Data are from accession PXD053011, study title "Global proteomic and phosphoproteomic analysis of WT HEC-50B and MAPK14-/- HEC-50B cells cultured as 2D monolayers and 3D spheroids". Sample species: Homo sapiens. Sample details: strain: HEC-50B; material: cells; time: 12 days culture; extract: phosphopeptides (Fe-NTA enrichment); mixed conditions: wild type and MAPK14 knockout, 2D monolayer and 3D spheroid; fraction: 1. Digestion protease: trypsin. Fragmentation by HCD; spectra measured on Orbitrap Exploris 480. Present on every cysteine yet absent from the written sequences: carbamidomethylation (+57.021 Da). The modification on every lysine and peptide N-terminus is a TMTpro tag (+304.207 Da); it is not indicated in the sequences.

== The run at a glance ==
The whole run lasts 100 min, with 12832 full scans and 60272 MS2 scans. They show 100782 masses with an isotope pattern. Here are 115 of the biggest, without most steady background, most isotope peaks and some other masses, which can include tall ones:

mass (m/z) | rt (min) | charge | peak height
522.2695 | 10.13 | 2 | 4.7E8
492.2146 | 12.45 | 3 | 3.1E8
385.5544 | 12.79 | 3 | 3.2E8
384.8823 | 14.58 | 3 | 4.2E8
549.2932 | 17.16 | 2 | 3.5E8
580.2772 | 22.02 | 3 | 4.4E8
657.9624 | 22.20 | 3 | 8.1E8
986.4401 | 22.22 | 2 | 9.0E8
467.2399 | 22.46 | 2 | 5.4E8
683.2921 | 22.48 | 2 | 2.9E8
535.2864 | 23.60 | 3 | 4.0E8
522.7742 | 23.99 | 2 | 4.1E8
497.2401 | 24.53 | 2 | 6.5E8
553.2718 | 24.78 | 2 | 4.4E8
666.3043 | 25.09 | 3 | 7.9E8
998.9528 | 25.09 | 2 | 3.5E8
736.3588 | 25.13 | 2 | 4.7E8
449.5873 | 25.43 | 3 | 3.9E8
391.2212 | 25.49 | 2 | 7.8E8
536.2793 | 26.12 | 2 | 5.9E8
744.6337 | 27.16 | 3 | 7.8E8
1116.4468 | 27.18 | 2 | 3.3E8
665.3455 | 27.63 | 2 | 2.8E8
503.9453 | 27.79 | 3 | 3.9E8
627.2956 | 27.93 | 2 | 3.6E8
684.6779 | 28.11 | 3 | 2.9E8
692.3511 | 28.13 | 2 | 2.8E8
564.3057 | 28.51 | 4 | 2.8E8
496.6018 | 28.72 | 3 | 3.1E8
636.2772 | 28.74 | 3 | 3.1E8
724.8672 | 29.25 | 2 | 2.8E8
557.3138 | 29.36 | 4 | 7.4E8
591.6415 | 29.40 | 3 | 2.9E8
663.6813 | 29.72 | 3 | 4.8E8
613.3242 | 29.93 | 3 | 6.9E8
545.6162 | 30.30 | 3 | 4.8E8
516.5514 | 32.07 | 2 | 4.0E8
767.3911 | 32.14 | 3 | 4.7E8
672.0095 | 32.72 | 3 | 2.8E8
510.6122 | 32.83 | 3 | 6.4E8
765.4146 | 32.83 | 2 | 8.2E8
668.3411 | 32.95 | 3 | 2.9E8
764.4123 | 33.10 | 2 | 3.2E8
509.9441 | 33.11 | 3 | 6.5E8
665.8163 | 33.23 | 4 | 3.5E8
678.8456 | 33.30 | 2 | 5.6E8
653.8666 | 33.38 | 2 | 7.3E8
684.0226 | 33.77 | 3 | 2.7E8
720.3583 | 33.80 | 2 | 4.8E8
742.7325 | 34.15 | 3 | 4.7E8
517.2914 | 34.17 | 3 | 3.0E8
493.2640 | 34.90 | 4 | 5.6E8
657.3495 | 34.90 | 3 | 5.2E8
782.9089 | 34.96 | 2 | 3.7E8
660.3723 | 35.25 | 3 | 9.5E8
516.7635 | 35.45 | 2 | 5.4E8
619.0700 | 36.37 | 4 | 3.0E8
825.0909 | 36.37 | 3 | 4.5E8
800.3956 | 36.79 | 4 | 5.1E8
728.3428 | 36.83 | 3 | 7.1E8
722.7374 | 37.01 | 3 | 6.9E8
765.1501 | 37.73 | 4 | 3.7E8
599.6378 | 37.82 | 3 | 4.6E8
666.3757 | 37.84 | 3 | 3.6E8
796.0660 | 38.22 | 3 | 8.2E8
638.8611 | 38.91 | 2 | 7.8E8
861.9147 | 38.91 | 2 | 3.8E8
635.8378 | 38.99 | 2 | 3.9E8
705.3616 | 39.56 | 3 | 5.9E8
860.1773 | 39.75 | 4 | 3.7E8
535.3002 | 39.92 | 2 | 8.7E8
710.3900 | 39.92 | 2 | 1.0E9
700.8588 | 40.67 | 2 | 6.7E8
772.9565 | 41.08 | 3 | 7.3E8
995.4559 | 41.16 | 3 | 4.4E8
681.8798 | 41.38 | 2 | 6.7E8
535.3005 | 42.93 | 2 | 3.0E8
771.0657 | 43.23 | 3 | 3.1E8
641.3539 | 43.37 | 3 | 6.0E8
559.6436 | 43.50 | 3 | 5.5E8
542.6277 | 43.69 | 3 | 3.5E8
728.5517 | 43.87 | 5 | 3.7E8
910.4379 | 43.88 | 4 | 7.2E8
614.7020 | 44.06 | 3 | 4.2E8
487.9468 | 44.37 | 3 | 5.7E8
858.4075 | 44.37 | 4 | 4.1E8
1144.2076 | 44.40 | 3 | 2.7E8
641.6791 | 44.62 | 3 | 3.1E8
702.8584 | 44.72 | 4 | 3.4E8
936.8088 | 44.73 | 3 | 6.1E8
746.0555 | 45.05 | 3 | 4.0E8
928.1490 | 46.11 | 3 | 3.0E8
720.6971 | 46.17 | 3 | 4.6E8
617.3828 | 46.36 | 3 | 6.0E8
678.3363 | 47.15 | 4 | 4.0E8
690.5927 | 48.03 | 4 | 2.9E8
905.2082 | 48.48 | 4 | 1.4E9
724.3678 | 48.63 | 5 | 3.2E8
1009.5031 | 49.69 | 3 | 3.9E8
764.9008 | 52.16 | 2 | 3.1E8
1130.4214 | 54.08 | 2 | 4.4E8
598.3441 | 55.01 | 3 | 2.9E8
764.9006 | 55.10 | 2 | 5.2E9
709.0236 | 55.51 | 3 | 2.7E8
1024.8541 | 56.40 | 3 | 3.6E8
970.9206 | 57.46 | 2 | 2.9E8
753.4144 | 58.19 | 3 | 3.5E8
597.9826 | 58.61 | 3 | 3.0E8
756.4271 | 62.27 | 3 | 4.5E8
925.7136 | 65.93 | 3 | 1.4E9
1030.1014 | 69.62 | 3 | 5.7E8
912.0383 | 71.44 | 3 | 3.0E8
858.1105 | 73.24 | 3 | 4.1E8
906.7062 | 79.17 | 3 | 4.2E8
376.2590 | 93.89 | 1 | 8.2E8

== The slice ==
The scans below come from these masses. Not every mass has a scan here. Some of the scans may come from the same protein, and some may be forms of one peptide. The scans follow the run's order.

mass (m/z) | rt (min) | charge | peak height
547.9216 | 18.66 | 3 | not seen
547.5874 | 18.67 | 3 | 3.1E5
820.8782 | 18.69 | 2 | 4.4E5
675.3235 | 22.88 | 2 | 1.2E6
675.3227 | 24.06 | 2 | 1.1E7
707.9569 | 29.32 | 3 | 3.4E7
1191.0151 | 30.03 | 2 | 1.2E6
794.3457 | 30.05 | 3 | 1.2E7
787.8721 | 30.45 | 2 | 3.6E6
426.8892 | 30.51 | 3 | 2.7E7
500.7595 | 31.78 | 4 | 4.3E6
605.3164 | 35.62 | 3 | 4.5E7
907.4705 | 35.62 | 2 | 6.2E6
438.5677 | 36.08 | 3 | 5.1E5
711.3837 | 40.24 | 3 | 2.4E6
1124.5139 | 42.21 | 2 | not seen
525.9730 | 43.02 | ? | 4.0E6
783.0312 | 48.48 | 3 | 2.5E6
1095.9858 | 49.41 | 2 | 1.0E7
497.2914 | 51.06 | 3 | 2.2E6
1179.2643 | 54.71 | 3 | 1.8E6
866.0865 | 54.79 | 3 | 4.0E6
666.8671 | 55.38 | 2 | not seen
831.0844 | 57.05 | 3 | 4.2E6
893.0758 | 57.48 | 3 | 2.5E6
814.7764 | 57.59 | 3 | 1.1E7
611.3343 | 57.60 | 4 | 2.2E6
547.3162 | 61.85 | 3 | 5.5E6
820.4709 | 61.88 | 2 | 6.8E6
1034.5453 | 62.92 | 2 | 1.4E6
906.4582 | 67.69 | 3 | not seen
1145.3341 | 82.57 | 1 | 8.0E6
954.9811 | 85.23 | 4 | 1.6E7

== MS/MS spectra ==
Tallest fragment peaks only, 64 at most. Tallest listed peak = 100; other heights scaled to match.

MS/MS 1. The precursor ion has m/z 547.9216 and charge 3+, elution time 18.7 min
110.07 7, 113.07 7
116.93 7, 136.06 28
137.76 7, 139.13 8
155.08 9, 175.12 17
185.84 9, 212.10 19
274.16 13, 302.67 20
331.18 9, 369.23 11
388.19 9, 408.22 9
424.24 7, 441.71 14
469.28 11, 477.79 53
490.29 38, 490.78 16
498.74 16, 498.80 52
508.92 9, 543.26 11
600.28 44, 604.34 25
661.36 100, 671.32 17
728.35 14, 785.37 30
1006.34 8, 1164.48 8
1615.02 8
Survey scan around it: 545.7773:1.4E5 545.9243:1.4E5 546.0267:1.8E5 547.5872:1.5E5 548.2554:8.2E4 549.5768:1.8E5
Leading candidate: GGAGGGPGGAGGGS[+79.9663]GQR via the M+1 peak (0.99)
Protein: Phosphofurin acidic cluster sorting protein 1 (PACS1, Q6VY07)
Peak identities: {"661.36": "b6", "600.28": "y7-H3PO4", "490.29": "b3", "785.37": "y10-H3PO4", "604.34": "b5", "212.10": "int. GGP", "175.12": "y1", "671.32": "y8-H3PO4", "498.74": "y13-H3PO4++", "441.71": "y11-H3PO4++", "728.35": "y9-H3PO4", "543.26": "y6-H3PO4", "155.08": "int. GP"}

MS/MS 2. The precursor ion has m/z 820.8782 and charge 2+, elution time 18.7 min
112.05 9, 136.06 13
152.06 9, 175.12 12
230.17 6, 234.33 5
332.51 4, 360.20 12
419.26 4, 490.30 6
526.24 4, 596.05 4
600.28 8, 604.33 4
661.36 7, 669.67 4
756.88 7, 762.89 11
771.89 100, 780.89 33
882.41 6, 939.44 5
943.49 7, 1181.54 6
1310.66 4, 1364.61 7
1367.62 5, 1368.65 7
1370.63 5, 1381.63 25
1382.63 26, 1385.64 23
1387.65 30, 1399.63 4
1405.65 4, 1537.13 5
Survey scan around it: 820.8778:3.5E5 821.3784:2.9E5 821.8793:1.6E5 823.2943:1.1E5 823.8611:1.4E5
Leading candidate: GGAGGGPGGAGGGS[+79.9663]GQR (0.98)
Protein: Phosphofurin acidic cluster sorting protein 1 (PACS1, Q6VY07)
Peak identities: {"771.89": "prec-H3PO4++", "360.20": "y3", "175.12": "y1", "600.28": "y7-H3PO4", "661.36": "b6", "1368.65": "b16-H3PO4", "943.49": "b10", "882.41": "y11-H3PO4", "1181.54": "y16-H3PO4", "490.30": "b3", "939.44": "y12-H3PO4", "419.26": "b2", "604.33": "b5"}

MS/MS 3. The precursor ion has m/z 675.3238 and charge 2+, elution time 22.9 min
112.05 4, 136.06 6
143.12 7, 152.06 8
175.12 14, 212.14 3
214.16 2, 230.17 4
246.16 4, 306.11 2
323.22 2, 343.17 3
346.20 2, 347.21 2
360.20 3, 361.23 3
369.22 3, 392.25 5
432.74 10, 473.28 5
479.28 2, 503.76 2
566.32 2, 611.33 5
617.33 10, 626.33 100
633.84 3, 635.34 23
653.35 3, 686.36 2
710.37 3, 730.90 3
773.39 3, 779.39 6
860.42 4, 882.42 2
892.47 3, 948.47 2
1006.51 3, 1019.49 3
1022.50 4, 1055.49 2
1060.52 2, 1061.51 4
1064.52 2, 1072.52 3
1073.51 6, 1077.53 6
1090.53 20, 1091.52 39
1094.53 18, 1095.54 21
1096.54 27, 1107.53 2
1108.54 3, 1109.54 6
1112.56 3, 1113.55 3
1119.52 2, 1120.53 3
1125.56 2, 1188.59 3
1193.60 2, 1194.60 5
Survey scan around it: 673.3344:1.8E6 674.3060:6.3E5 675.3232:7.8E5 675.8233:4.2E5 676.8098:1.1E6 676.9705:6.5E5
Leading candidate: SSSSGS[+79.9663]LNAR (0.98)
Protein: Coiled-coil domain-containing protein 186 (CCDC186, Q7Z3E2)
Peak identities: {"626.33": "prec-H3PO4++", "175.12": "y1", "779.39": "b6-H3PO4", "392.25": "b1", "473.28": "y4", "860.42": "y9-H3PO4", "246.16": "y2", "653.35": "b4", "343.17": "y3-NH3", "892.47": "b7-H3PO4", "360.20": "y3", "710.37": "b5", "1006.51": "b8-H3PO4", "773.39": "y8-H3PO4", "686.36": "y7-H3PO4", "479.28": "b2", "566.32": "b3"}

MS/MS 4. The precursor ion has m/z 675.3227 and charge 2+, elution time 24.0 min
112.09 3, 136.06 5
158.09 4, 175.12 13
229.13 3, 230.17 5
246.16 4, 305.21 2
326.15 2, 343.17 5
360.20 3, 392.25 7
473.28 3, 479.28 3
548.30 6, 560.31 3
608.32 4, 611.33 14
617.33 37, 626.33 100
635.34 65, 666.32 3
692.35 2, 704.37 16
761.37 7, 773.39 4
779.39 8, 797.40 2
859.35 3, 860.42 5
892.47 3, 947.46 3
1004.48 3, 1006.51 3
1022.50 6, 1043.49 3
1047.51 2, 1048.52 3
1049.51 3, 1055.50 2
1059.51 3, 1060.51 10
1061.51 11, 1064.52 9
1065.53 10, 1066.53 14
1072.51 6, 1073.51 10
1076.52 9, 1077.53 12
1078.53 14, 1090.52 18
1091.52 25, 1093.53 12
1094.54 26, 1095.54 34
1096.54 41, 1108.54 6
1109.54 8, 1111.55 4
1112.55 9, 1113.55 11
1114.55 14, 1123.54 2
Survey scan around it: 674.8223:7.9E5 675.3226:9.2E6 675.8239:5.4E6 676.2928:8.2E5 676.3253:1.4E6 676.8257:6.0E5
Same precursor as scan 3. A modification may sit on another residue here, which would move the fragments between the two sites. Recurring here: scan 3's b1, b2, y1, y2, y3 and y4.
Leading candidate: SSS[+79.9663]SGSLNAR (0.95)
Protein: Coiled-coil domain-containing protein 186 (CCDC186, Q7Z3E2)
Peak identities: {"626.33": "prec-H3PO4++", "704.37": "y7", "175.12": "y1", "779.39": "b6-H3PO4", "392.25": "b1", "548.30": "b3-H3PO4", "860.42": "y9-H3PO4", "343.17": "y3-NH3", "246.16": "y2", "158.09": "y1-NH3", "773.39": "y8-H3PO4", "859.35": "b6-H2O", "473.28": "y4", "892.47": "b7-H3PO4", "360.20": "y3", "112.09": "imm R-NH3", "479.28": "b2", "560.31": "y5", "1006.51": "b8-H3PO4", "229.13": "y2-NH3", "666.32": "prec-H2O++", "692.35": "b5-H3PO4", "305.21": "cleaved tag"}

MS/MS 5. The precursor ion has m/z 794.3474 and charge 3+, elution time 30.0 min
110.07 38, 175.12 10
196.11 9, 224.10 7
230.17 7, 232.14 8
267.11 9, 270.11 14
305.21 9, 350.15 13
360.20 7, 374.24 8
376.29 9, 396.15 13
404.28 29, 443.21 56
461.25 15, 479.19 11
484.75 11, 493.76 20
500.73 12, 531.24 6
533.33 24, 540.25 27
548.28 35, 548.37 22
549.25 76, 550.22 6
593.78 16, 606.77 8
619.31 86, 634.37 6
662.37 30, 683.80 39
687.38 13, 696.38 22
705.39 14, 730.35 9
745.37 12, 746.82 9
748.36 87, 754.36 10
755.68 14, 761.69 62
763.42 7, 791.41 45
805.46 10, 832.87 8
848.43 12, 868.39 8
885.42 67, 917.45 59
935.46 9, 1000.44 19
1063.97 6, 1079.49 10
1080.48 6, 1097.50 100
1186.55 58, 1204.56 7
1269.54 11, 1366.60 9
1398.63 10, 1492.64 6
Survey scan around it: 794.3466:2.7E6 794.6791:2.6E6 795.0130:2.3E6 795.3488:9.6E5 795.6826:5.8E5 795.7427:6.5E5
Leading candidate: VEEEGS[+79.9663]PGDPDHEASTQGR (0.99)
Protein: Opioid growth factor receptor (OGFR, Q9NZT2)
Peak identities: {"1097.50": "y10", "748.36": "y7", "619.31": "y6", "549.25": "y10++", "885.42": "y8", "761.69": "prec-H3PO4+++", "917.45": "b6-H3PO4", "1186.55": "b9-H3PO4", "443.21": "y8++", "791.41": "b4", "683.80": "y13++", "110.07": "imm H", "548.28": "y5", "662.37": "b3", "404.28": "b1", "540.25": "y10-H2O++", "533.33": "b2", "1000.44": "y9", "461.25": "y4", "270.11": "int. PGD", "350.15": "int. PDH", "848.43": "b5", "500.73": "y9++", "1269.54": "y12", "479.19": "int. PDHE", "175.12": "y1", "1398.63": "b11-H3PO4", "1079.49": "y10-H2O", "730.35": "y7-H2O", "746.82": "y15-H3PO4++", "376.29": "a1", "1366.60": "y13", "267.11": "int. HE", "305.21": "cleaved tag", "832.87": "b13-H3PO4++", "232.14": "y2", "868.39": "y8-NH3", "606.77": "y11++", "763.42": "a4", "360.20": "y3", "634.37": "a3", "1492.64": "y15-H3PO4", "550.22": "int. PDHEA", "1080.48": "y10-NH3"}

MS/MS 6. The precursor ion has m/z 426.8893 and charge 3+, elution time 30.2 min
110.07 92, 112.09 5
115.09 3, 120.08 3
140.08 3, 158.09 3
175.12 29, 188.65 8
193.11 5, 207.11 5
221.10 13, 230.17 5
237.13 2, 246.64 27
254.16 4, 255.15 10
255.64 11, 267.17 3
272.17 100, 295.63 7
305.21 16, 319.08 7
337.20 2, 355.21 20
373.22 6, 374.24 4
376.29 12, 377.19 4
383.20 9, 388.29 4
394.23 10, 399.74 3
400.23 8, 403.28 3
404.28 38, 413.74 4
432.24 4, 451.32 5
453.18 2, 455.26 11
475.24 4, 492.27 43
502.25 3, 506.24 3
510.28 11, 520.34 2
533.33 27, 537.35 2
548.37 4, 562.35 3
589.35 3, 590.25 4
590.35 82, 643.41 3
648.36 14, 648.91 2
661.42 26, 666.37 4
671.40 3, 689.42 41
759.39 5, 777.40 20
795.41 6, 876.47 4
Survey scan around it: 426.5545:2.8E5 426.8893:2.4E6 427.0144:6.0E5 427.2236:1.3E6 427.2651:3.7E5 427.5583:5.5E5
Leading candidate: VEGVHT[+79.9663]PR (0.99)
Protein: Phosphofurin acidic cluster sorting protein 1 (PACS1, Q6VY07)
Peak identities: {"272.17": "y2", "110.07": "imm H", "590.35": "b3", "492.27": "y4-H3PO4", "689.42": "b4", "404.28": "b1", "175.12": "y1", "533.33": "b2", "246.64": "y4-H3PO4++", "661.42": "a4", "777.40": "y7-H3PO4", "355.21": "y3-H3PO4", "305.21": "cleaved tag", "648.36": "y6-H3PO4", "376.29": "a1", "455.26": "b6-H3PO4++", "255.15": "y2-NH3", "394.23": "prec-H3PO4+++", "295.63": "y4++", "319.08": "int. HT[+79.9663]", "112.09": "imm R-NH3", "413.74": "b5++", "590.25": "y4", "254.16": "y2-H2O", "158.09": "y1-NH3", "562.35": "a3", "671.40": "b4-H2O", "237.13": "int. VH", "453.18": "y3"}

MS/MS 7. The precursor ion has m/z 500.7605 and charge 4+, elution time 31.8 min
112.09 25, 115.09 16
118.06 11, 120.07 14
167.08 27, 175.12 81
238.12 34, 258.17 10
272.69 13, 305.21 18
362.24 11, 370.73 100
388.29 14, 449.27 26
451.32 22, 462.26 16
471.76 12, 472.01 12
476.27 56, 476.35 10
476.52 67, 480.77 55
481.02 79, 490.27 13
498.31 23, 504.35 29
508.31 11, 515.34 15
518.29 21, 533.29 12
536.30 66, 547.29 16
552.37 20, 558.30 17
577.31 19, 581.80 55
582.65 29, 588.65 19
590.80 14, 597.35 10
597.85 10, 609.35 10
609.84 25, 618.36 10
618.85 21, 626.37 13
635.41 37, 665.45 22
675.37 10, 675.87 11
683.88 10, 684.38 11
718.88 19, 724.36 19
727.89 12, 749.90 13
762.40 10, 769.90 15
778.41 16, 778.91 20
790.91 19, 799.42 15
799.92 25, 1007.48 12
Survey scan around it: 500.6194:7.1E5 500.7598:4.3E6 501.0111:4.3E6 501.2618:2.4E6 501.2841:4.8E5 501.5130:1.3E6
Leading candidate: GSSMGVRNS[+79.9663]PQALRR (0.99)
Protein: Serine/threonine-protein kinase TAO1 (TAOK1, Q7L7X3)
Peak identities: {"370.73": "y6++", "175.12": "y1", "476.52": "prec-H3PO4++++ M+1", "536.30": "b3", "476.27": "prec-H3PO4++++", "581.80": "b9-H3PO4++", "449.27": "b2", "112.09": "imm R-NH3", "498.31": "y4-NH3", "518.29": "b3-H2O", "724.36": "b5", "305.21": "cleaved tag", "462.26": "y8-H3PO4++", "547.29": "b8++", "515.34": "y4", "626.37": "y5-NH3", "490.27": "b7++", "508.31": "a3", "684.38": "y12-H3PO4++ M+1", "362.24": "b1", "258.17": "y4++", "618.36": "y11-H3PO4++", "683.88": "y12-H3PO4++"}

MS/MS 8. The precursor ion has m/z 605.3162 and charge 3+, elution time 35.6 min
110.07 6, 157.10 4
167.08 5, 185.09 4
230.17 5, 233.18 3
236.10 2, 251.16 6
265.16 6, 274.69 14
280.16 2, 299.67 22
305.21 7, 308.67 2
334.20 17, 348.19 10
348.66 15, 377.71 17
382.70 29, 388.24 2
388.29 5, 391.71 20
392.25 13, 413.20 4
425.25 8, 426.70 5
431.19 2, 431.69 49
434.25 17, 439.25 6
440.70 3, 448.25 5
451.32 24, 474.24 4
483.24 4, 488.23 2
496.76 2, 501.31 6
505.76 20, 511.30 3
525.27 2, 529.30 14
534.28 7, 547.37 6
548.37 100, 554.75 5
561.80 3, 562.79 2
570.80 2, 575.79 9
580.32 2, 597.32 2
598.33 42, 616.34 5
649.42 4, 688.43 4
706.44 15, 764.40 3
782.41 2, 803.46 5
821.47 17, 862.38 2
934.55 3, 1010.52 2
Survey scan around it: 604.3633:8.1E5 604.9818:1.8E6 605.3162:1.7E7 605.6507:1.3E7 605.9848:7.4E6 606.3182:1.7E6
Leading candidate: SHS[+79.9663]PSIDGTPK (0.90); alternatively SHSPS[+79.9663]IDGTPK (0.10)
Protein: Poly(A) polymerase gamma (PAPOLG, Q9BWT3)
Peak identities under the best match: {"548.37": "y2", "431.69": "b5-H2O++", "598.33": "b3-H3PO4", "451.32": "y1", "299.67": "b3-H3PO4++", "505.76": "b7-H3PO4++", "391.71": "b5-H3PO4++", "821.47": "y5", "706.44": "y4", "348.66": "b3++", "529.30": "b2", "274.69": "y2++", "392.25": "b1", "348.19": "b4-H3PO4++", "305.21": "cleaved tag", "534.28": "b8-H3PO4++", "265.16": "b2++", "501.31": "a2", "110.07": "imm H", "554.75": "b7++", "167.08": "int. PS-H2O", "803.46": "y5-H2O", "448.25": "b6-H3PO4++", "688.43": "y4-H2O", "185.09": "int. PS", "413.20": "int. PSID", "649.42": "y3", "157.10": "int. PS-CO", "511.30": "y7++", "934.55": "y6", "440.70": "b5++", "488.23": "b6-H2O++", "1010.52": "b7-H3PO4", "782.41": "b5-H3PO4", "862.38": "b5-H2O"}

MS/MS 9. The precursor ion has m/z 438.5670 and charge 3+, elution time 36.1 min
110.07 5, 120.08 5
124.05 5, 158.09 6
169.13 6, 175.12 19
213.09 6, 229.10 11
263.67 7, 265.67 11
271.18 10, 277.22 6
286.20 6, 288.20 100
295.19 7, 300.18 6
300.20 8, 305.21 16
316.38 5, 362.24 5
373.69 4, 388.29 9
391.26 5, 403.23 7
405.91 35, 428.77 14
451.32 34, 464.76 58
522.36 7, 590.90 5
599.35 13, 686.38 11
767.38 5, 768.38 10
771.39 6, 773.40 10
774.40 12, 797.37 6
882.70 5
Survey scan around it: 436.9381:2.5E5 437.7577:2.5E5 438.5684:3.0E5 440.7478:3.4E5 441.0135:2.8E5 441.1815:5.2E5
Leading candidate: S[+79.9663]RSPVDLR (0.90); alternatively SRS[+79.9663]PVDLR (0.05)
Protein: Serine/threonine-protein kinase PRP4 homolog (PRP4K, Q13523)
Peak identities under the best match: {"288.20": "y2", "464.76": "b6-H3PO4++", "405.91": "prec-H3PO4+++", "175.12": "y1", "305.21": "cleaved tag", "599.35": "y5", "686.38": "y6", "265.67": "b2-H3PO4++", "271.18": "y2-NH3", "403.23": "y3", "158.09": "y1-NH3", "300.18": "y5++"}

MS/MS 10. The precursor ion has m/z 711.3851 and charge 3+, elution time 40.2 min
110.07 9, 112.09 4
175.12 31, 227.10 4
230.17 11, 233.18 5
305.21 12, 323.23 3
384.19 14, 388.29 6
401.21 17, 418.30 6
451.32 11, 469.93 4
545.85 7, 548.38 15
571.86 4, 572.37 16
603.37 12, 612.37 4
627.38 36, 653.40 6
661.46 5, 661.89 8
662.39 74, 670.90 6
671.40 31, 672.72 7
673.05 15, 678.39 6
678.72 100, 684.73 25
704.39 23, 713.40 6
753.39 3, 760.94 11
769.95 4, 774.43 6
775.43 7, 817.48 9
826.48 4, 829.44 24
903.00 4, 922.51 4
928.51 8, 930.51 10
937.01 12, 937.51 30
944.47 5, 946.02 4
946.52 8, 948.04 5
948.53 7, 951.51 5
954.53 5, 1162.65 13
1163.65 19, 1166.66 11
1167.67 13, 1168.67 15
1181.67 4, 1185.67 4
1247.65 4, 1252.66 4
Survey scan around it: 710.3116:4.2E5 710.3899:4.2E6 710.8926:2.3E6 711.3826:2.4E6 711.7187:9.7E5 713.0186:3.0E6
Leading candidate: RKQS[+79.9663]DSDLIPER (0.99)
Protein: TBC1 domain family member 14 (TBC1D14, Q9P2M4)
Peak identities: {"678.72": "prec-H3PO4+++", "627.38": "y5", "175.12": "y1", "829.44": "y7", "704.39": "b7-H3PO4++", "401.21": "y3", "384.19": "y3-NH3", "305.21": "cleaved tag", "603.37": "b5-H3PO4++", "760.94": "b8-H3PO4++", "817.48": "b9-H3PO4++", "545.85": "b4-H3PO4++", "944.47": "y8", "112.09": "imm R-NH3", "753.39": "b7++"}

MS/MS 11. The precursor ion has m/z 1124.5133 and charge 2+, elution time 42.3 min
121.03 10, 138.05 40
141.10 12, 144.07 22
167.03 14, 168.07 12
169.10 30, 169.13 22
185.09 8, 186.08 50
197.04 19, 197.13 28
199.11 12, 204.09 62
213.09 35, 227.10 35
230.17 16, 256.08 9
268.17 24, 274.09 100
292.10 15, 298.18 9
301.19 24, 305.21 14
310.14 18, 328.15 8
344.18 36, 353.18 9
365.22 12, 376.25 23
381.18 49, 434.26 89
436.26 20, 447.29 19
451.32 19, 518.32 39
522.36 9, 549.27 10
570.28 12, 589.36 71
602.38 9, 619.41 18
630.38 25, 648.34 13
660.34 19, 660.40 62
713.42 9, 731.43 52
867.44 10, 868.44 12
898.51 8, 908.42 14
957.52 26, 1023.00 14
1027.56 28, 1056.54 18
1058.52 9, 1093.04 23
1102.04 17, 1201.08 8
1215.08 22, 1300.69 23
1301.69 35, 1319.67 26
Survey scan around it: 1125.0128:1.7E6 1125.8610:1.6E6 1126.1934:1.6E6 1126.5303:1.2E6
Leading candidate: no reliable match

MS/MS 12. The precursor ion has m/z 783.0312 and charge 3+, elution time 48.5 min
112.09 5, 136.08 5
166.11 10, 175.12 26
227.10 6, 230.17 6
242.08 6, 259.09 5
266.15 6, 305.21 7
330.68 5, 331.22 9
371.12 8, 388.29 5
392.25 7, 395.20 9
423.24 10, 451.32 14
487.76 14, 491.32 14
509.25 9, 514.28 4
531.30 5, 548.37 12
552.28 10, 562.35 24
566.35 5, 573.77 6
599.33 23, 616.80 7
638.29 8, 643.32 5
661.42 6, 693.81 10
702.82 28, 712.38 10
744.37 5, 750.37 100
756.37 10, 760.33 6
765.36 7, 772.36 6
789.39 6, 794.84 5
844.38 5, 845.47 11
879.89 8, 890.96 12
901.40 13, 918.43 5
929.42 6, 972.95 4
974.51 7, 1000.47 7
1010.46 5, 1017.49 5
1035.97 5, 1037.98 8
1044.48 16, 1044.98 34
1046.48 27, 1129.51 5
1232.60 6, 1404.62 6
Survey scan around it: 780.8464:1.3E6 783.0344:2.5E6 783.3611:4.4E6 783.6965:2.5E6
Leading candidate: SVAVS[+79.9663]DEEEVEEEAERR (0.90)
Protein: ATPase MORC2 (MORC2, Q9Y6X9)
Peak identities: {"750.37": "prec-H3PO4+++", "702.82": "y11++", "175.12": "y1", "562.35": "b3", "491.32": "b2", "901.40": "y7-NH3", "845.47": "b6-H3PO4", "166.11": "y2++", "693.81": "y11-H2O++", "331.22": "y2", "395.20": "y6++", "509.25": "y8++", "638.29": "y10++", "879.89": "y15-H3PO4++", "1000.47": "y8-NH3", "305.21": "cleaved tag", "392.25": "b1", "974.51": "b7-H3PO4", "266.15": "y4++", "573.77": "y9++", "1232.60": "b9-H3PO4", "929.42": "y16-H3PO4++", "1404.62": "y11", "661.42": "b4", "772.36": "y6-NH3", "760.33": "y12++", "789.39": "y6", "918.43": "y7", "794.84": "y13-H3PO4++", "112.09": "imm R-NH3", "1017.49": "y8", "643.32": "y5-NH3", "1129.51": "y9-NH3", "844.38": "y14-H3PO4++", "330.68": "y5++", "259.09": "int. EE", "531.30": "y4", "514.28": "y4-NH3"}

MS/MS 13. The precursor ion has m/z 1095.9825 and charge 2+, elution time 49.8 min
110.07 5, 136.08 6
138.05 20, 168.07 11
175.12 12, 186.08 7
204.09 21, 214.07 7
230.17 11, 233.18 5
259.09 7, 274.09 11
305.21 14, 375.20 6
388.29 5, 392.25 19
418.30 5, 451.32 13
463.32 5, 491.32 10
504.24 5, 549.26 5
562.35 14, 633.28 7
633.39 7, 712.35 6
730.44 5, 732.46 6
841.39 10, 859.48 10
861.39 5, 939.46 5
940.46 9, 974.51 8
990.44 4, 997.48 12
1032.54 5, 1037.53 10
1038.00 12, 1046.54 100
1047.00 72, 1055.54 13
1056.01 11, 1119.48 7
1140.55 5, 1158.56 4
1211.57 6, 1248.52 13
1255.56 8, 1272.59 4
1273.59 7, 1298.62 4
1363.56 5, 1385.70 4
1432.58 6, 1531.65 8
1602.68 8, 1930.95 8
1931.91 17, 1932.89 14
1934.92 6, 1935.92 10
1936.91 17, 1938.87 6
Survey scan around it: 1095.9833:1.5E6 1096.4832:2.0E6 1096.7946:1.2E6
Compared with scan 12, the neutral mass is about 156.12 Da lighter. Shared peaks include scan 12's b1, b2, b3 and y1. Moved by the same mass: that scan's y11 to 1248.52 (y10 here).
Leading candidate: SVAVS[+79.9663]DEEEVEEEAER (0.99)
Protein: ATPase MORC2 (MORC2, Q9Y6X9)
Peak identities: {"1047.00": "prec-H3PO4++", "392.25": "b1", "562.35": "b3", "305.21": "cleaved tag", "1248.52": "y10", "175.12": "y1", "491.32": "b2", "974.51": "b7-H3PO4", "1531.65": "y13-H3PO4", "1602.68": "y14-H3PO4", "1119.48": "y9", "633.28": "y5", "1432.58": "y12-H3PO4", "375.20": "y3", "861.39": "y7", "504.24": "y4", "730.44": "b5-H3PO4", "463.32": "a2", "1363.56": "y11", "990.44": "y8"}

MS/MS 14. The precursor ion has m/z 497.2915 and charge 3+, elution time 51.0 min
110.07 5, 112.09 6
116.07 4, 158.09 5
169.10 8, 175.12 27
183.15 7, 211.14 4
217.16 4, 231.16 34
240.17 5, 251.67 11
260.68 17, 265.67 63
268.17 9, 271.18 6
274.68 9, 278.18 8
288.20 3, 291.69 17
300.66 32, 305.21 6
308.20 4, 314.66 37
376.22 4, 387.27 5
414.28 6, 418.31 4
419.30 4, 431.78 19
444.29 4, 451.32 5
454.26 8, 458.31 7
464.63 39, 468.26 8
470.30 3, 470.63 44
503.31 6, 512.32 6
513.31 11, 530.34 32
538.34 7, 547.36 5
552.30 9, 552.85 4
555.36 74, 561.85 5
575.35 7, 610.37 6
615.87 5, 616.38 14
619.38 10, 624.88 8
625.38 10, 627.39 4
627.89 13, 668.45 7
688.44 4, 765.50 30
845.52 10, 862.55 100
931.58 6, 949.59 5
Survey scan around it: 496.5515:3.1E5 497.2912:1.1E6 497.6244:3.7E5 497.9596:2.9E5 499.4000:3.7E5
Leading candidate: RS[+79.9663]PPLPAVIR (0.99)
Protein: ATPase MORC2 (MORC2, Q9Y6X9)
Peak identities: {"862.55": "y8", "555.36": "y5", "265.67": "b2-H3PO4++", "464.63": "prec-H3PO4+++", "314.66": "b2++", "231.16": "b1++", "530.34": "b2-H3PO4", "765.50": "y7", "175.12": "y1", "431.78": "y8++", "845.52": "y8-NH3", "552.30": "b7++", "268.17": "int. PAV", "278.18": "y5++", "468.26": "b5++", "169.10": "int. PA", "183.15": "int. PL-CO", "575.35": "int. PPLPAV", "538.34": "y5-NH3", "458.31": "y4", "668.45": "y6", "931.58": "y9-H3PO4", "305.21": "cleaved tag", "112.09": "imm R-NH3", "503.31": "b7-H3PO4++", "271.18": "y2-NH3", "387.27": "y3", "158.09": "y1-NH3", "308.20": "int. PPL", "211.14": "int. PL", "627.39": "b3-H3PO4", "552.85": "b8-H3PO4++", "288.20": "y2"}

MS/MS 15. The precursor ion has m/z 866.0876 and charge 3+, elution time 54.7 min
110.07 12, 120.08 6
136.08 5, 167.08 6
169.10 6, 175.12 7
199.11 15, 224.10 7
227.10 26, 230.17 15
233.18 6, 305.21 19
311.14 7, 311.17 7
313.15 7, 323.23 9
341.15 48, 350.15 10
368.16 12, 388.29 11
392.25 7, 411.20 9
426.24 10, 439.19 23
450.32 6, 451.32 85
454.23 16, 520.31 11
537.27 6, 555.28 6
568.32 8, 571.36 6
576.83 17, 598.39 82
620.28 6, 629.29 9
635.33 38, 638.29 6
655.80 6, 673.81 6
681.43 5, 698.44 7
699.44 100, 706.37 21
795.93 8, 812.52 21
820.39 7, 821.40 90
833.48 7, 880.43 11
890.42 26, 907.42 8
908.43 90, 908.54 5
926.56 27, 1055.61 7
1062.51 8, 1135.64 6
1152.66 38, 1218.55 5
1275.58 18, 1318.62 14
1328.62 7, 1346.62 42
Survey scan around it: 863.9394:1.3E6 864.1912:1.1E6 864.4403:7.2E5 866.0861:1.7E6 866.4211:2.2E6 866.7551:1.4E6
Leading candidate: SQDADSPGS[+79.9663]SGAPENLTFK (0.50); alternatively SQDADSPGSS[+79.9663]GAPENLTFK (0.45)
Protein: Afadin (AFDN, P55196)
Peak identities under the best match: {"699.44": "y3", "908.43": "b6", "821.40": "b5", "451.32": "y1", "598.39": "y2", "341.15": "int. PEN", "1346.62": "b12-H3PO4", "635.33": "b3", "1152.66": "y7", "926.56": "y5", "227.10": "int. PE", "890.42": "b6-H2O", "706.37": "b4", "812.52": "y4", "305.21": "cleaved tag", "1275.58": "b11-H3PO4", "576.83": "y7++", "454.23": "int. PENL", "199.11": "int. PE-CO", "880.43": "a6", "520.31": "b2", "568.32": "y7-NH3++", "795.93": "y13-H3PO4++", "1062.51": "b8", "1055.61": "y6", "313.15": "int. SGAP", "392.25": "b1", "120.08": "imm F", "555.28": "int. PENLT", "169.10": "int. AP", "1135.64": "y7-NH3", "1218.55": "b10-H3PO4", "681.43": "y3-H2O"}

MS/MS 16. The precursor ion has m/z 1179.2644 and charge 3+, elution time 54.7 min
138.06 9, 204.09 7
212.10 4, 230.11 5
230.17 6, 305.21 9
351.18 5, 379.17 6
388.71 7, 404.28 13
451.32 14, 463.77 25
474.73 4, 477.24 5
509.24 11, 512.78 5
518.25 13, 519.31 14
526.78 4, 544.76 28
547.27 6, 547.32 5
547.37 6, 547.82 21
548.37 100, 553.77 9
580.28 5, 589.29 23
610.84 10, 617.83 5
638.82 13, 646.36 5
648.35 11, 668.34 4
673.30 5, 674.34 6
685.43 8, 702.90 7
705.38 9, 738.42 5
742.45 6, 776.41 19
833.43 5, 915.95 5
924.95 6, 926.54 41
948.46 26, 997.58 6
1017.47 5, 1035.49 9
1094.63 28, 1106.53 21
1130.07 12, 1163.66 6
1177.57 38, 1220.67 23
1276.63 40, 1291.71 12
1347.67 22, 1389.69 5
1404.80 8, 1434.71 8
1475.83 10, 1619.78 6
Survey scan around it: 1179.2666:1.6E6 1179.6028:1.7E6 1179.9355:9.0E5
Leading candidate: VDEGAGDSAAVASGGAQTLALAGS[+79.9663]PAPSGHPK via the M+1 peak (0.99)
Protein: Opioid growth factor receptor (OGFR, Q9NZT2)
Peak identities: {"548.37": "y2", "926.54": "y6", "1276.63": "b11", "1177.57": "b10", "1094.63": "y8", "948.46": "b7", "463.77": "y6++", "1220.67": "y10-H3PO4", "1347.67": "b12", "547.82": "y8++", "1106.53": "b9", "776.41": "b5", "519.31": "b2", "451.32": "y1", "404.28": "b1", "1291.71": "y11-H3PO4", "1130.07": "y21++", "648.35": "b3", "1475.83": "y13-H3PO4", "610.84": "y10-H3PO4++", "705.38": "b4", "305.21": "cleaved tag", "1035.49": "b8", "1434.71": "b13", "685.43": "y3", "1404.80": "y12-H3PO4", "702.90": "y12-H3PO4++", "1163.66": "y9-H3PO4", "742.45": "y4", "997.58": "y7", "1619.78": "b16", "379.17": "int. PSGH", "833.43": "b6", "738.42": "y13-H3PO4++", "230.11": "int. QT", "1389.69": "y11", "646.36": "y11-H3PO4++", "1017.47": "b8-H2O", "212.10": "int. QT-H2O"}

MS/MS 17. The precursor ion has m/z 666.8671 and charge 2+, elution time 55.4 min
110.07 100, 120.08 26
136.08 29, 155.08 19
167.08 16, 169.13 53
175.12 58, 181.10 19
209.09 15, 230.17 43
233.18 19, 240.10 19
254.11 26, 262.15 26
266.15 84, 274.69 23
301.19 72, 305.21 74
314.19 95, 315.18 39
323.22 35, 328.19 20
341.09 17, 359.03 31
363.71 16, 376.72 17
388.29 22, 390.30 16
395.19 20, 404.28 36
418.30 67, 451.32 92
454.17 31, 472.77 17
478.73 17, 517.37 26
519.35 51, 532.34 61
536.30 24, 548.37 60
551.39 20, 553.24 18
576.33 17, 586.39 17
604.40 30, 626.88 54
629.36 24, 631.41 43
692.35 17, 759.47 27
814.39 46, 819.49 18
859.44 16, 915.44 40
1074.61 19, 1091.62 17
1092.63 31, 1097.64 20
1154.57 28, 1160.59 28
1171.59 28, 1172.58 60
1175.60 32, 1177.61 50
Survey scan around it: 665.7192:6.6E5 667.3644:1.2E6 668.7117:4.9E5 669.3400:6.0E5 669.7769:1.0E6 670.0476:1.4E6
Leading candidate: ITPY[+79.9663]LVSR (0.99)
Protein: Serine/threonine-protein kinase PRP4 homolog (PRP4K, Q13523)
Peak identities: {"305.21": "cleaved tag", "418.30": "b1", "175.12": "y1", "519.35": "b2", "814.39": "y6", "915.44": "y7", "136.08": "imm Y", "262.15": "y2", "390.30": "a1"}

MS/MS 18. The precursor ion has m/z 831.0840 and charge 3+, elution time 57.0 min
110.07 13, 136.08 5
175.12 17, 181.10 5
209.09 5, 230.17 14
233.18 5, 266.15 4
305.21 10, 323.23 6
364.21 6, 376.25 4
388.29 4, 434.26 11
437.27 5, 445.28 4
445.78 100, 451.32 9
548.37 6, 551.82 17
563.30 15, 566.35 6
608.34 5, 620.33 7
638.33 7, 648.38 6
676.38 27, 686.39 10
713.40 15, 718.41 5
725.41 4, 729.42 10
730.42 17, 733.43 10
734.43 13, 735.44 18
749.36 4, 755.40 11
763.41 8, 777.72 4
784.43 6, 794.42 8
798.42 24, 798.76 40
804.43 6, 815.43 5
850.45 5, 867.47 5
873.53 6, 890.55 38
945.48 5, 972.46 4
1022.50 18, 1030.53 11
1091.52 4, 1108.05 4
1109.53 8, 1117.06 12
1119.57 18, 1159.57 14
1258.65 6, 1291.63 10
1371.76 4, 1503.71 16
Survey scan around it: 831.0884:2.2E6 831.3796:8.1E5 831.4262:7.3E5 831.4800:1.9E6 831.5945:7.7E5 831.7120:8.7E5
Leading candidate: EELSSGDSLS[+79.9663]PDPWKR (0.95)
Protein: Afadin (AFDN, P55196)
Peak identities: {"445.78": "y4++", "798.76": "prec-H3PO4+++ M+1", "890.55": "y4", "676.38": "b3", "798.42": "prec-H3PO4+++", "1022.50": "b7", "551.82": "y6++", "175.12": "y1", "1503.71": "b12-H3PO4", "563.30": "b2", "434.26": "b1", "305.21": "cleaved tag", "686.39": "y9-H3PO4++", "1291.63": "b10-H3PO4", "763.41": "b4", "1109.53": "b8", "873.53": "y4-NH3", "850.45": "b5", "437.27": "y4-NH3++", "1371.76": "y9-H3PO4", "1091.52": "b8-H2O"}

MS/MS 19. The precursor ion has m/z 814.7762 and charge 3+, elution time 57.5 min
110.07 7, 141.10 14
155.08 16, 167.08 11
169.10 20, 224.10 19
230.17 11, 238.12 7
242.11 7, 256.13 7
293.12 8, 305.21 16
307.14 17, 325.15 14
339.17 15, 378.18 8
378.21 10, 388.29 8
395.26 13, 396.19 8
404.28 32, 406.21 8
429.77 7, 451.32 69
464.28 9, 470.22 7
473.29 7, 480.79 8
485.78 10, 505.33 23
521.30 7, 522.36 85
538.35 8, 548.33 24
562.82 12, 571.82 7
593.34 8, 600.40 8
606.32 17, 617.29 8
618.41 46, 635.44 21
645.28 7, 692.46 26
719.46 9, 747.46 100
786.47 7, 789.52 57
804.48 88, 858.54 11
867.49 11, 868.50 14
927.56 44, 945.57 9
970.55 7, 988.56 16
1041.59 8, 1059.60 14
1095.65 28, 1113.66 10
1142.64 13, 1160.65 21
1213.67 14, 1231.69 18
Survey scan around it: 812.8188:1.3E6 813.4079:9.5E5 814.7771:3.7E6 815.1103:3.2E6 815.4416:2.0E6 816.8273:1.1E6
Leading candidate: VTLEGPSATAPASS[+79.9663]PGLAK (0.95)
Protein: Coiled-coil and C2 domain-containing protein 1A (CC2D1A, Q6P1N0)
Peak identities: {"747.46": "b4", "804.48": "b5", "522.36": "y2", "451.32": "y1", "789.52": "y5", "618.41": "b3", "404.28": "b1", "692.46": "y4", "505.33": "b2", "1160.65": "b9", "635.44": "y3", "169.10": "int. AP", "224.10": "int. GPS-H2O", "1231.69": "b10", "606.32": "y9++", "155.08": "int. GP", "988.56": "b7", "305.21": "cleaved tag", "1213.67": "b10-H2O", "141.10": "int. AP-CO", "1059.60": "b8", "395.26": "y5++", "1142.64": "b9-H2O", "858.54": "y6-H3PO4", "1113.66": "y9-H3PO4", "719.46": "a4", "945.57": "y7-H3PO4", "1041.59": "b8-H2O", "600.40": "b3-H2O", "473.29": "y7-H3PO4++", "238.12": "int. PSA-H2O", "970.55": "b7-H2O", "256.13": "int. PSA", "242.11": "int. GPS", "786.47": "b5-H2O", "429.77": "y6-H3PO4++"}

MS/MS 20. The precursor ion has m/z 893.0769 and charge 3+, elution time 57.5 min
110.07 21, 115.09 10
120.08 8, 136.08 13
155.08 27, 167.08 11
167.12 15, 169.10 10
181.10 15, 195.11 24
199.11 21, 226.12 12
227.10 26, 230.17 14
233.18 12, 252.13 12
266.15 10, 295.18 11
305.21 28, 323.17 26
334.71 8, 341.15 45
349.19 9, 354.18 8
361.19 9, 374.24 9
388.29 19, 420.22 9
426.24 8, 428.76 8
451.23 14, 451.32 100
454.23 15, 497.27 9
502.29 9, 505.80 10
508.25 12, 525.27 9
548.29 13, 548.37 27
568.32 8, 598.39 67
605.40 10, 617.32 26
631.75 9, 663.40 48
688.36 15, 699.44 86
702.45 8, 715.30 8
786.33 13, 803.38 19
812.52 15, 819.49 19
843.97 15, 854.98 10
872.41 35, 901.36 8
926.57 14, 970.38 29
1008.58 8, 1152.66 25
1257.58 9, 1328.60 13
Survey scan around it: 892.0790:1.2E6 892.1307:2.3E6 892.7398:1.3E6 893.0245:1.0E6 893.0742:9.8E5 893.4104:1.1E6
Leading candidate: S[+79.9663]QDADS[+79.9663]PGSSGAPENLTFK via the M+1 peak (0.95)
Protein: Afadin (AFDN, P55196)
Peak identities: {"451.32": "y1", "699.44": "y3", "598.39": "y2", "341.15": "int. PEN", "970.38": "b6-H3PO4", "305.21": "cleaved tag", "617.32": "b3-H3PO4", "1152.66": "y7", "803.38": "b5-H3PO4", "812.52": "y4", "454.23": "int. PENL", "688.36": "b4-H3PO4", "786.33": "b4", "226.12": "int. GAP", "502.29": "b2-H3PO4", "715.30": "b3", "120.08": "imm F", "901.36": "b5", "568.32": "y7-NH3++"}

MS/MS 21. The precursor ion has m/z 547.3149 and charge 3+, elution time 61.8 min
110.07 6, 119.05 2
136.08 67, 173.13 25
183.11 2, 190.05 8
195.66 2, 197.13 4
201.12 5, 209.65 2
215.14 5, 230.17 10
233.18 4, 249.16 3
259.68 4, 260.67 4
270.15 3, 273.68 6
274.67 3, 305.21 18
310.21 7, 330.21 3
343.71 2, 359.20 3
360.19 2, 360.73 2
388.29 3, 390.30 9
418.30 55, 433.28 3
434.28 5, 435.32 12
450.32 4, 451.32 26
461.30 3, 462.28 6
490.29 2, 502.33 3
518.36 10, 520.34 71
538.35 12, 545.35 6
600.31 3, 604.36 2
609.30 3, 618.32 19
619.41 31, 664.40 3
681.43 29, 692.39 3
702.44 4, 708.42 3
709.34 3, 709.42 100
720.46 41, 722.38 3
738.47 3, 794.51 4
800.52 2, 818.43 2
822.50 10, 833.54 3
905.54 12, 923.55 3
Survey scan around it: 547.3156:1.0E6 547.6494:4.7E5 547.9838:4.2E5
Leading candidate: LQYITVS[+79.9663]K (0.99)
Protein: Afadin (AFDN, P55196)
Peak identities: {"709.42": "b3", "520.34": "y2-H3PO4", "136.08": "imm Y", "418.30": "b1", "720.46": "y4-H3PO4", "619.41": "y3-H3PO4", "681.43": "a3", "451.32": "y1", "173.13": "int. TV-CO", "618.32": "y2", "305.21": "cleaved tag", "905.54": "b5-H2O", "822.50": "b4", "518.36": "a2", "390.30": "a1", "310.21": "y3-H3PO4++", "215.14": "int. IT", "201.12": "int. TV", "794.51": "a4", "197.13": "int. IT-H2O", "260.67": "y2-H3PO4++", "692.39": "b3-NH3", "833.54": "y5-H3PO4", "359.20": "y3++", "600.31": "y2-H2O", "923.55": "b5", "818.43": "y4", "360.73": "y4-H3PO4++", "183.11": "int. TV-H2O"}

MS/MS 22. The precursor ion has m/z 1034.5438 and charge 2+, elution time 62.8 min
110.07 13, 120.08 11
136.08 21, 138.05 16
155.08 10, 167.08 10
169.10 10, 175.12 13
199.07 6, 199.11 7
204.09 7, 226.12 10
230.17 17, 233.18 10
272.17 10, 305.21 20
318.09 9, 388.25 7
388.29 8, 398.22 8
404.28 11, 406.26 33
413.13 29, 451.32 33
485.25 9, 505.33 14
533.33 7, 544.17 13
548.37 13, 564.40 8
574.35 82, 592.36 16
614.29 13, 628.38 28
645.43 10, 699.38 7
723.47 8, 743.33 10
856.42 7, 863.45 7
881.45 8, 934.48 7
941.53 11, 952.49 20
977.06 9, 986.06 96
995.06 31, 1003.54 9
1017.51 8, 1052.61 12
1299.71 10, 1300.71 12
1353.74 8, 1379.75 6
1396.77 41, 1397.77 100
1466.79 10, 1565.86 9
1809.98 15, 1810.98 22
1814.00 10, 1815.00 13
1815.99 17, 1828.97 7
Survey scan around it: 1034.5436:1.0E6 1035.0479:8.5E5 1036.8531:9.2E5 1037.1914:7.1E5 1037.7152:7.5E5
Leading candidate: TVS[+79.9663]PPTVCTIPTVVGR (0.90)
Protein: Poly(A) polymerase gamma (PAPOLG, Q9BWT3)
Peak identities: {"574.35": "b3-H3PO4", "1396.77": "y13", "406.26": "b1", "628.38": "y6", "305.21": "cleaved tag", "505.33": "b2", "175.12": "y1", "1300.71": "y12 M+1", "1299.71": "y12", "1379.75": "y13-NH3"}

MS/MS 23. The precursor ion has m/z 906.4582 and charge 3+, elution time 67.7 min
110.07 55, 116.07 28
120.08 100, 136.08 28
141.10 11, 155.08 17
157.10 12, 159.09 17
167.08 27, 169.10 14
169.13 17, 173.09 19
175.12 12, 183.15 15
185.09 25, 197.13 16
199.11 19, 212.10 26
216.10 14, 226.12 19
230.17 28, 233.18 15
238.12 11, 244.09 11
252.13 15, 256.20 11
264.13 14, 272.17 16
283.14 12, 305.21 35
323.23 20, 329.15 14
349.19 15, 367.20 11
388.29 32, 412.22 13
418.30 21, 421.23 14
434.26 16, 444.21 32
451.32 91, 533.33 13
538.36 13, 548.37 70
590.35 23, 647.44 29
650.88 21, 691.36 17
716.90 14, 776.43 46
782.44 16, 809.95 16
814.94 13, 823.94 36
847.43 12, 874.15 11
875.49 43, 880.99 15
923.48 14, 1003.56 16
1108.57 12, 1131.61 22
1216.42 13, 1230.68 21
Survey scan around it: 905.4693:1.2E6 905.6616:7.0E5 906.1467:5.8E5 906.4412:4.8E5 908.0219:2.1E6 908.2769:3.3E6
Leading candidate: EVGWVQQVPNATT[+79.9663]PPATLPSSGP (0.80); alternatively EVGWVQQVPNAT[+79.9663]TPPATLPSSGP (0.20)
Protein: Cytoglobin (CYGB, Q8WWM9)
Peak identities under the best match: {"776.43": "b4", "875.49": "b5", "305.21": "cleaved tag", "444.21": "y5", "116.07": "y1", "590.35": "b3", "1131.61": "b7", "1230.68": "b8", "173.09": "y2", "159.09": "imm W", "155.08": "y2-H2O", "434.26": "b1", "1003.56": "b6", "329.15": "y4-H2O", "923.48": "y10", "533.33": "b2", "283.14": "int. PNA", "367.20": "int. PPAT"}

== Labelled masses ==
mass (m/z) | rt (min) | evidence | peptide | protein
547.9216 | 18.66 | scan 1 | GGAGGGPGGAGGGS[+79.9663]GQR via the M+1 peak | PACS1
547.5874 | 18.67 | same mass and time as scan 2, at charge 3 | GGAGGGPGGAGGGS[+79.9663]GQR | PACS1
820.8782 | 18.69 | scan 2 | GGAGGGPGGAGGGS[+79.9663]GQR | PACS1
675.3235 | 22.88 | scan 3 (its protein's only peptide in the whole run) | SSSSGS[+79.9663]LNAR | CCDC186 (rests on one peptide)
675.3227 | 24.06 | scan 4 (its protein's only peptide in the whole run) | SSS[+79.9663]SGSLNAR | CCDC186 (rests on one peptide)
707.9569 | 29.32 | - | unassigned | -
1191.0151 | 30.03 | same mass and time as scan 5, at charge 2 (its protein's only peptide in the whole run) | VEEEGS[+79.9663]PGDPDHEASTQGR | OGFR (rests on one peptide)
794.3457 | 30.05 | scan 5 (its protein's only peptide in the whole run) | VEEEGS[+79.9663]PGDPDHEASTQGR | OGFR (rests on one peptide)
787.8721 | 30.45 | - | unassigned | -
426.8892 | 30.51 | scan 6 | VEGVHT[+79.9663]PR | PACS1
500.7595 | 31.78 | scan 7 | GSSMGVRNS[+79.9663]PQALRR | TAOK1
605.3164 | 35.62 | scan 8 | SHS[+79.9663]PSIDGTPK (site uncertain) | PAPOLG
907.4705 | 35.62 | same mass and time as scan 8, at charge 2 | SHS[+79.9663]PSIDGTPK (site uncertain) | PAPOLG
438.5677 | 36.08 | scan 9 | S[+79.9663]RSPVDLR (site uncertain) | PRP4K
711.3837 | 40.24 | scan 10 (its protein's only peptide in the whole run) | RKQS[+79.9663]DSDLIPER | TBC1D14 (rests on one peptide)
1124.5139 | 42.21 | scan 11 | unassigned | -
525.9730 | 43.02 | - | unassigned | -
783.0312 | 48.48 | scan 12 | SVAVS[+79.9663]DEEEVEEEAERR | MORC2
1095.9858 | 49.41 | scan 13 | SVAVS[+79.9663]DEEEVEEEAER | MORC2
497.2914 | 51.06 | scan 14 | RS[+79.9663]PPLPAVIR | MORC2
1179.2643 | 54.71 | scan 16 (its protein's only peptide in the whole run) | VDEGAGDSAAVASGGAQTLALAGS[+79.9663]PAPSGHPK via the M+1 peak | OGFR (rests on one peptide)
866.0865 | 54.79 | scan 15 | SQDADSPGS[+79.9663]SGAPENLTFK (site uncertain) | AFDN
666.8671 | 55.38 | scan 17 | ITPY[+79.9663]LVSR | PRP4K
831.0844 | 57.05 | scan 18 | EELSSGDSLS[+79.9663]PDPWKR | AFDN
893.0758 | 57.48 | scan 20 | S[+79.9663]QDADS[+79.9663]PGSSGAPENLTFK via the M+1 peak | AFDN
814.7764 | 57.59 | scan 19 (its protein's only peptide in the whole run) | VTLEGPSATAPASS[+79.9663]PGLAK | CC2D1A (rests on one peptide)
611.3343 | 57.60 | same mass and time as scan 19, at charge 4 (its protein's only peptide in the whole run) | VTLEGPSATAPASS[+79.9663]PGLAK | CC2D1A (rests on one peptide)
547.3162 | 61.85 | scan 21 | LQYITVS[+79.9663]K | AFDN
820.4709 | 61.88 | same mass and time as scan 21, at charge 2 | LQYITVS[+79.9663]K | AFDN
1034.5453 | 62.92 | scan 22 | TVS[+79.9663]PPTVCTIPTVVGR | PAPOLG
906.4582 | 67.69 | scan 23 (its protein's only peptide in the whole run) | EVGWVQQVPNATT[+79.9663]PPATLPSSGP (site uncertain) | CYGB (rests on one peptide)
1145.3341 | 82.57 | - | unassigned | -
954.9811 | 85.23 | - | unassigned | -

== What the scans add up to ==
- Scans 1, 2 and 6: 2 peptides of Phosphofurin acidic cluster sorting protein 1 (PACS1, Q6VY07). These scans cover residues 5-21 and 499-506 of its 963 residues.
- Scans 5 and 16: 2 peptides of Opioid growth factor receptor (OGFR, Q9NZT2). These scans cover residues 310-328 and 461-492 of its 677 residues.
- Scans 8 and 22: 2 peptides of Poly(A) polymerase gamma (PAPOLG, Q9BWT3). These scans cover residues 597-612 and 646-656 of its 736 residues.
- Scans 9 and 17: 2 peptides of Serine/threonine-protein kinase PRP4 homolog (PRP4K, Q13523). These scans cover residues 292-299 and 846-853 of its 1007 residues.
- Scans 12, 13 and 14: 3 peptides of ATPase MORC2 (MORC2, Q9Y6X9). These scans cover residues 614-623 and 739-755 of its 1032 residues.
- Scans 15, 18, 20 and 21: 3 peptides of Afadin (AFDN, P55196). These scans cover residues 1495-1518 and 1774-1792 of its 1824 residues.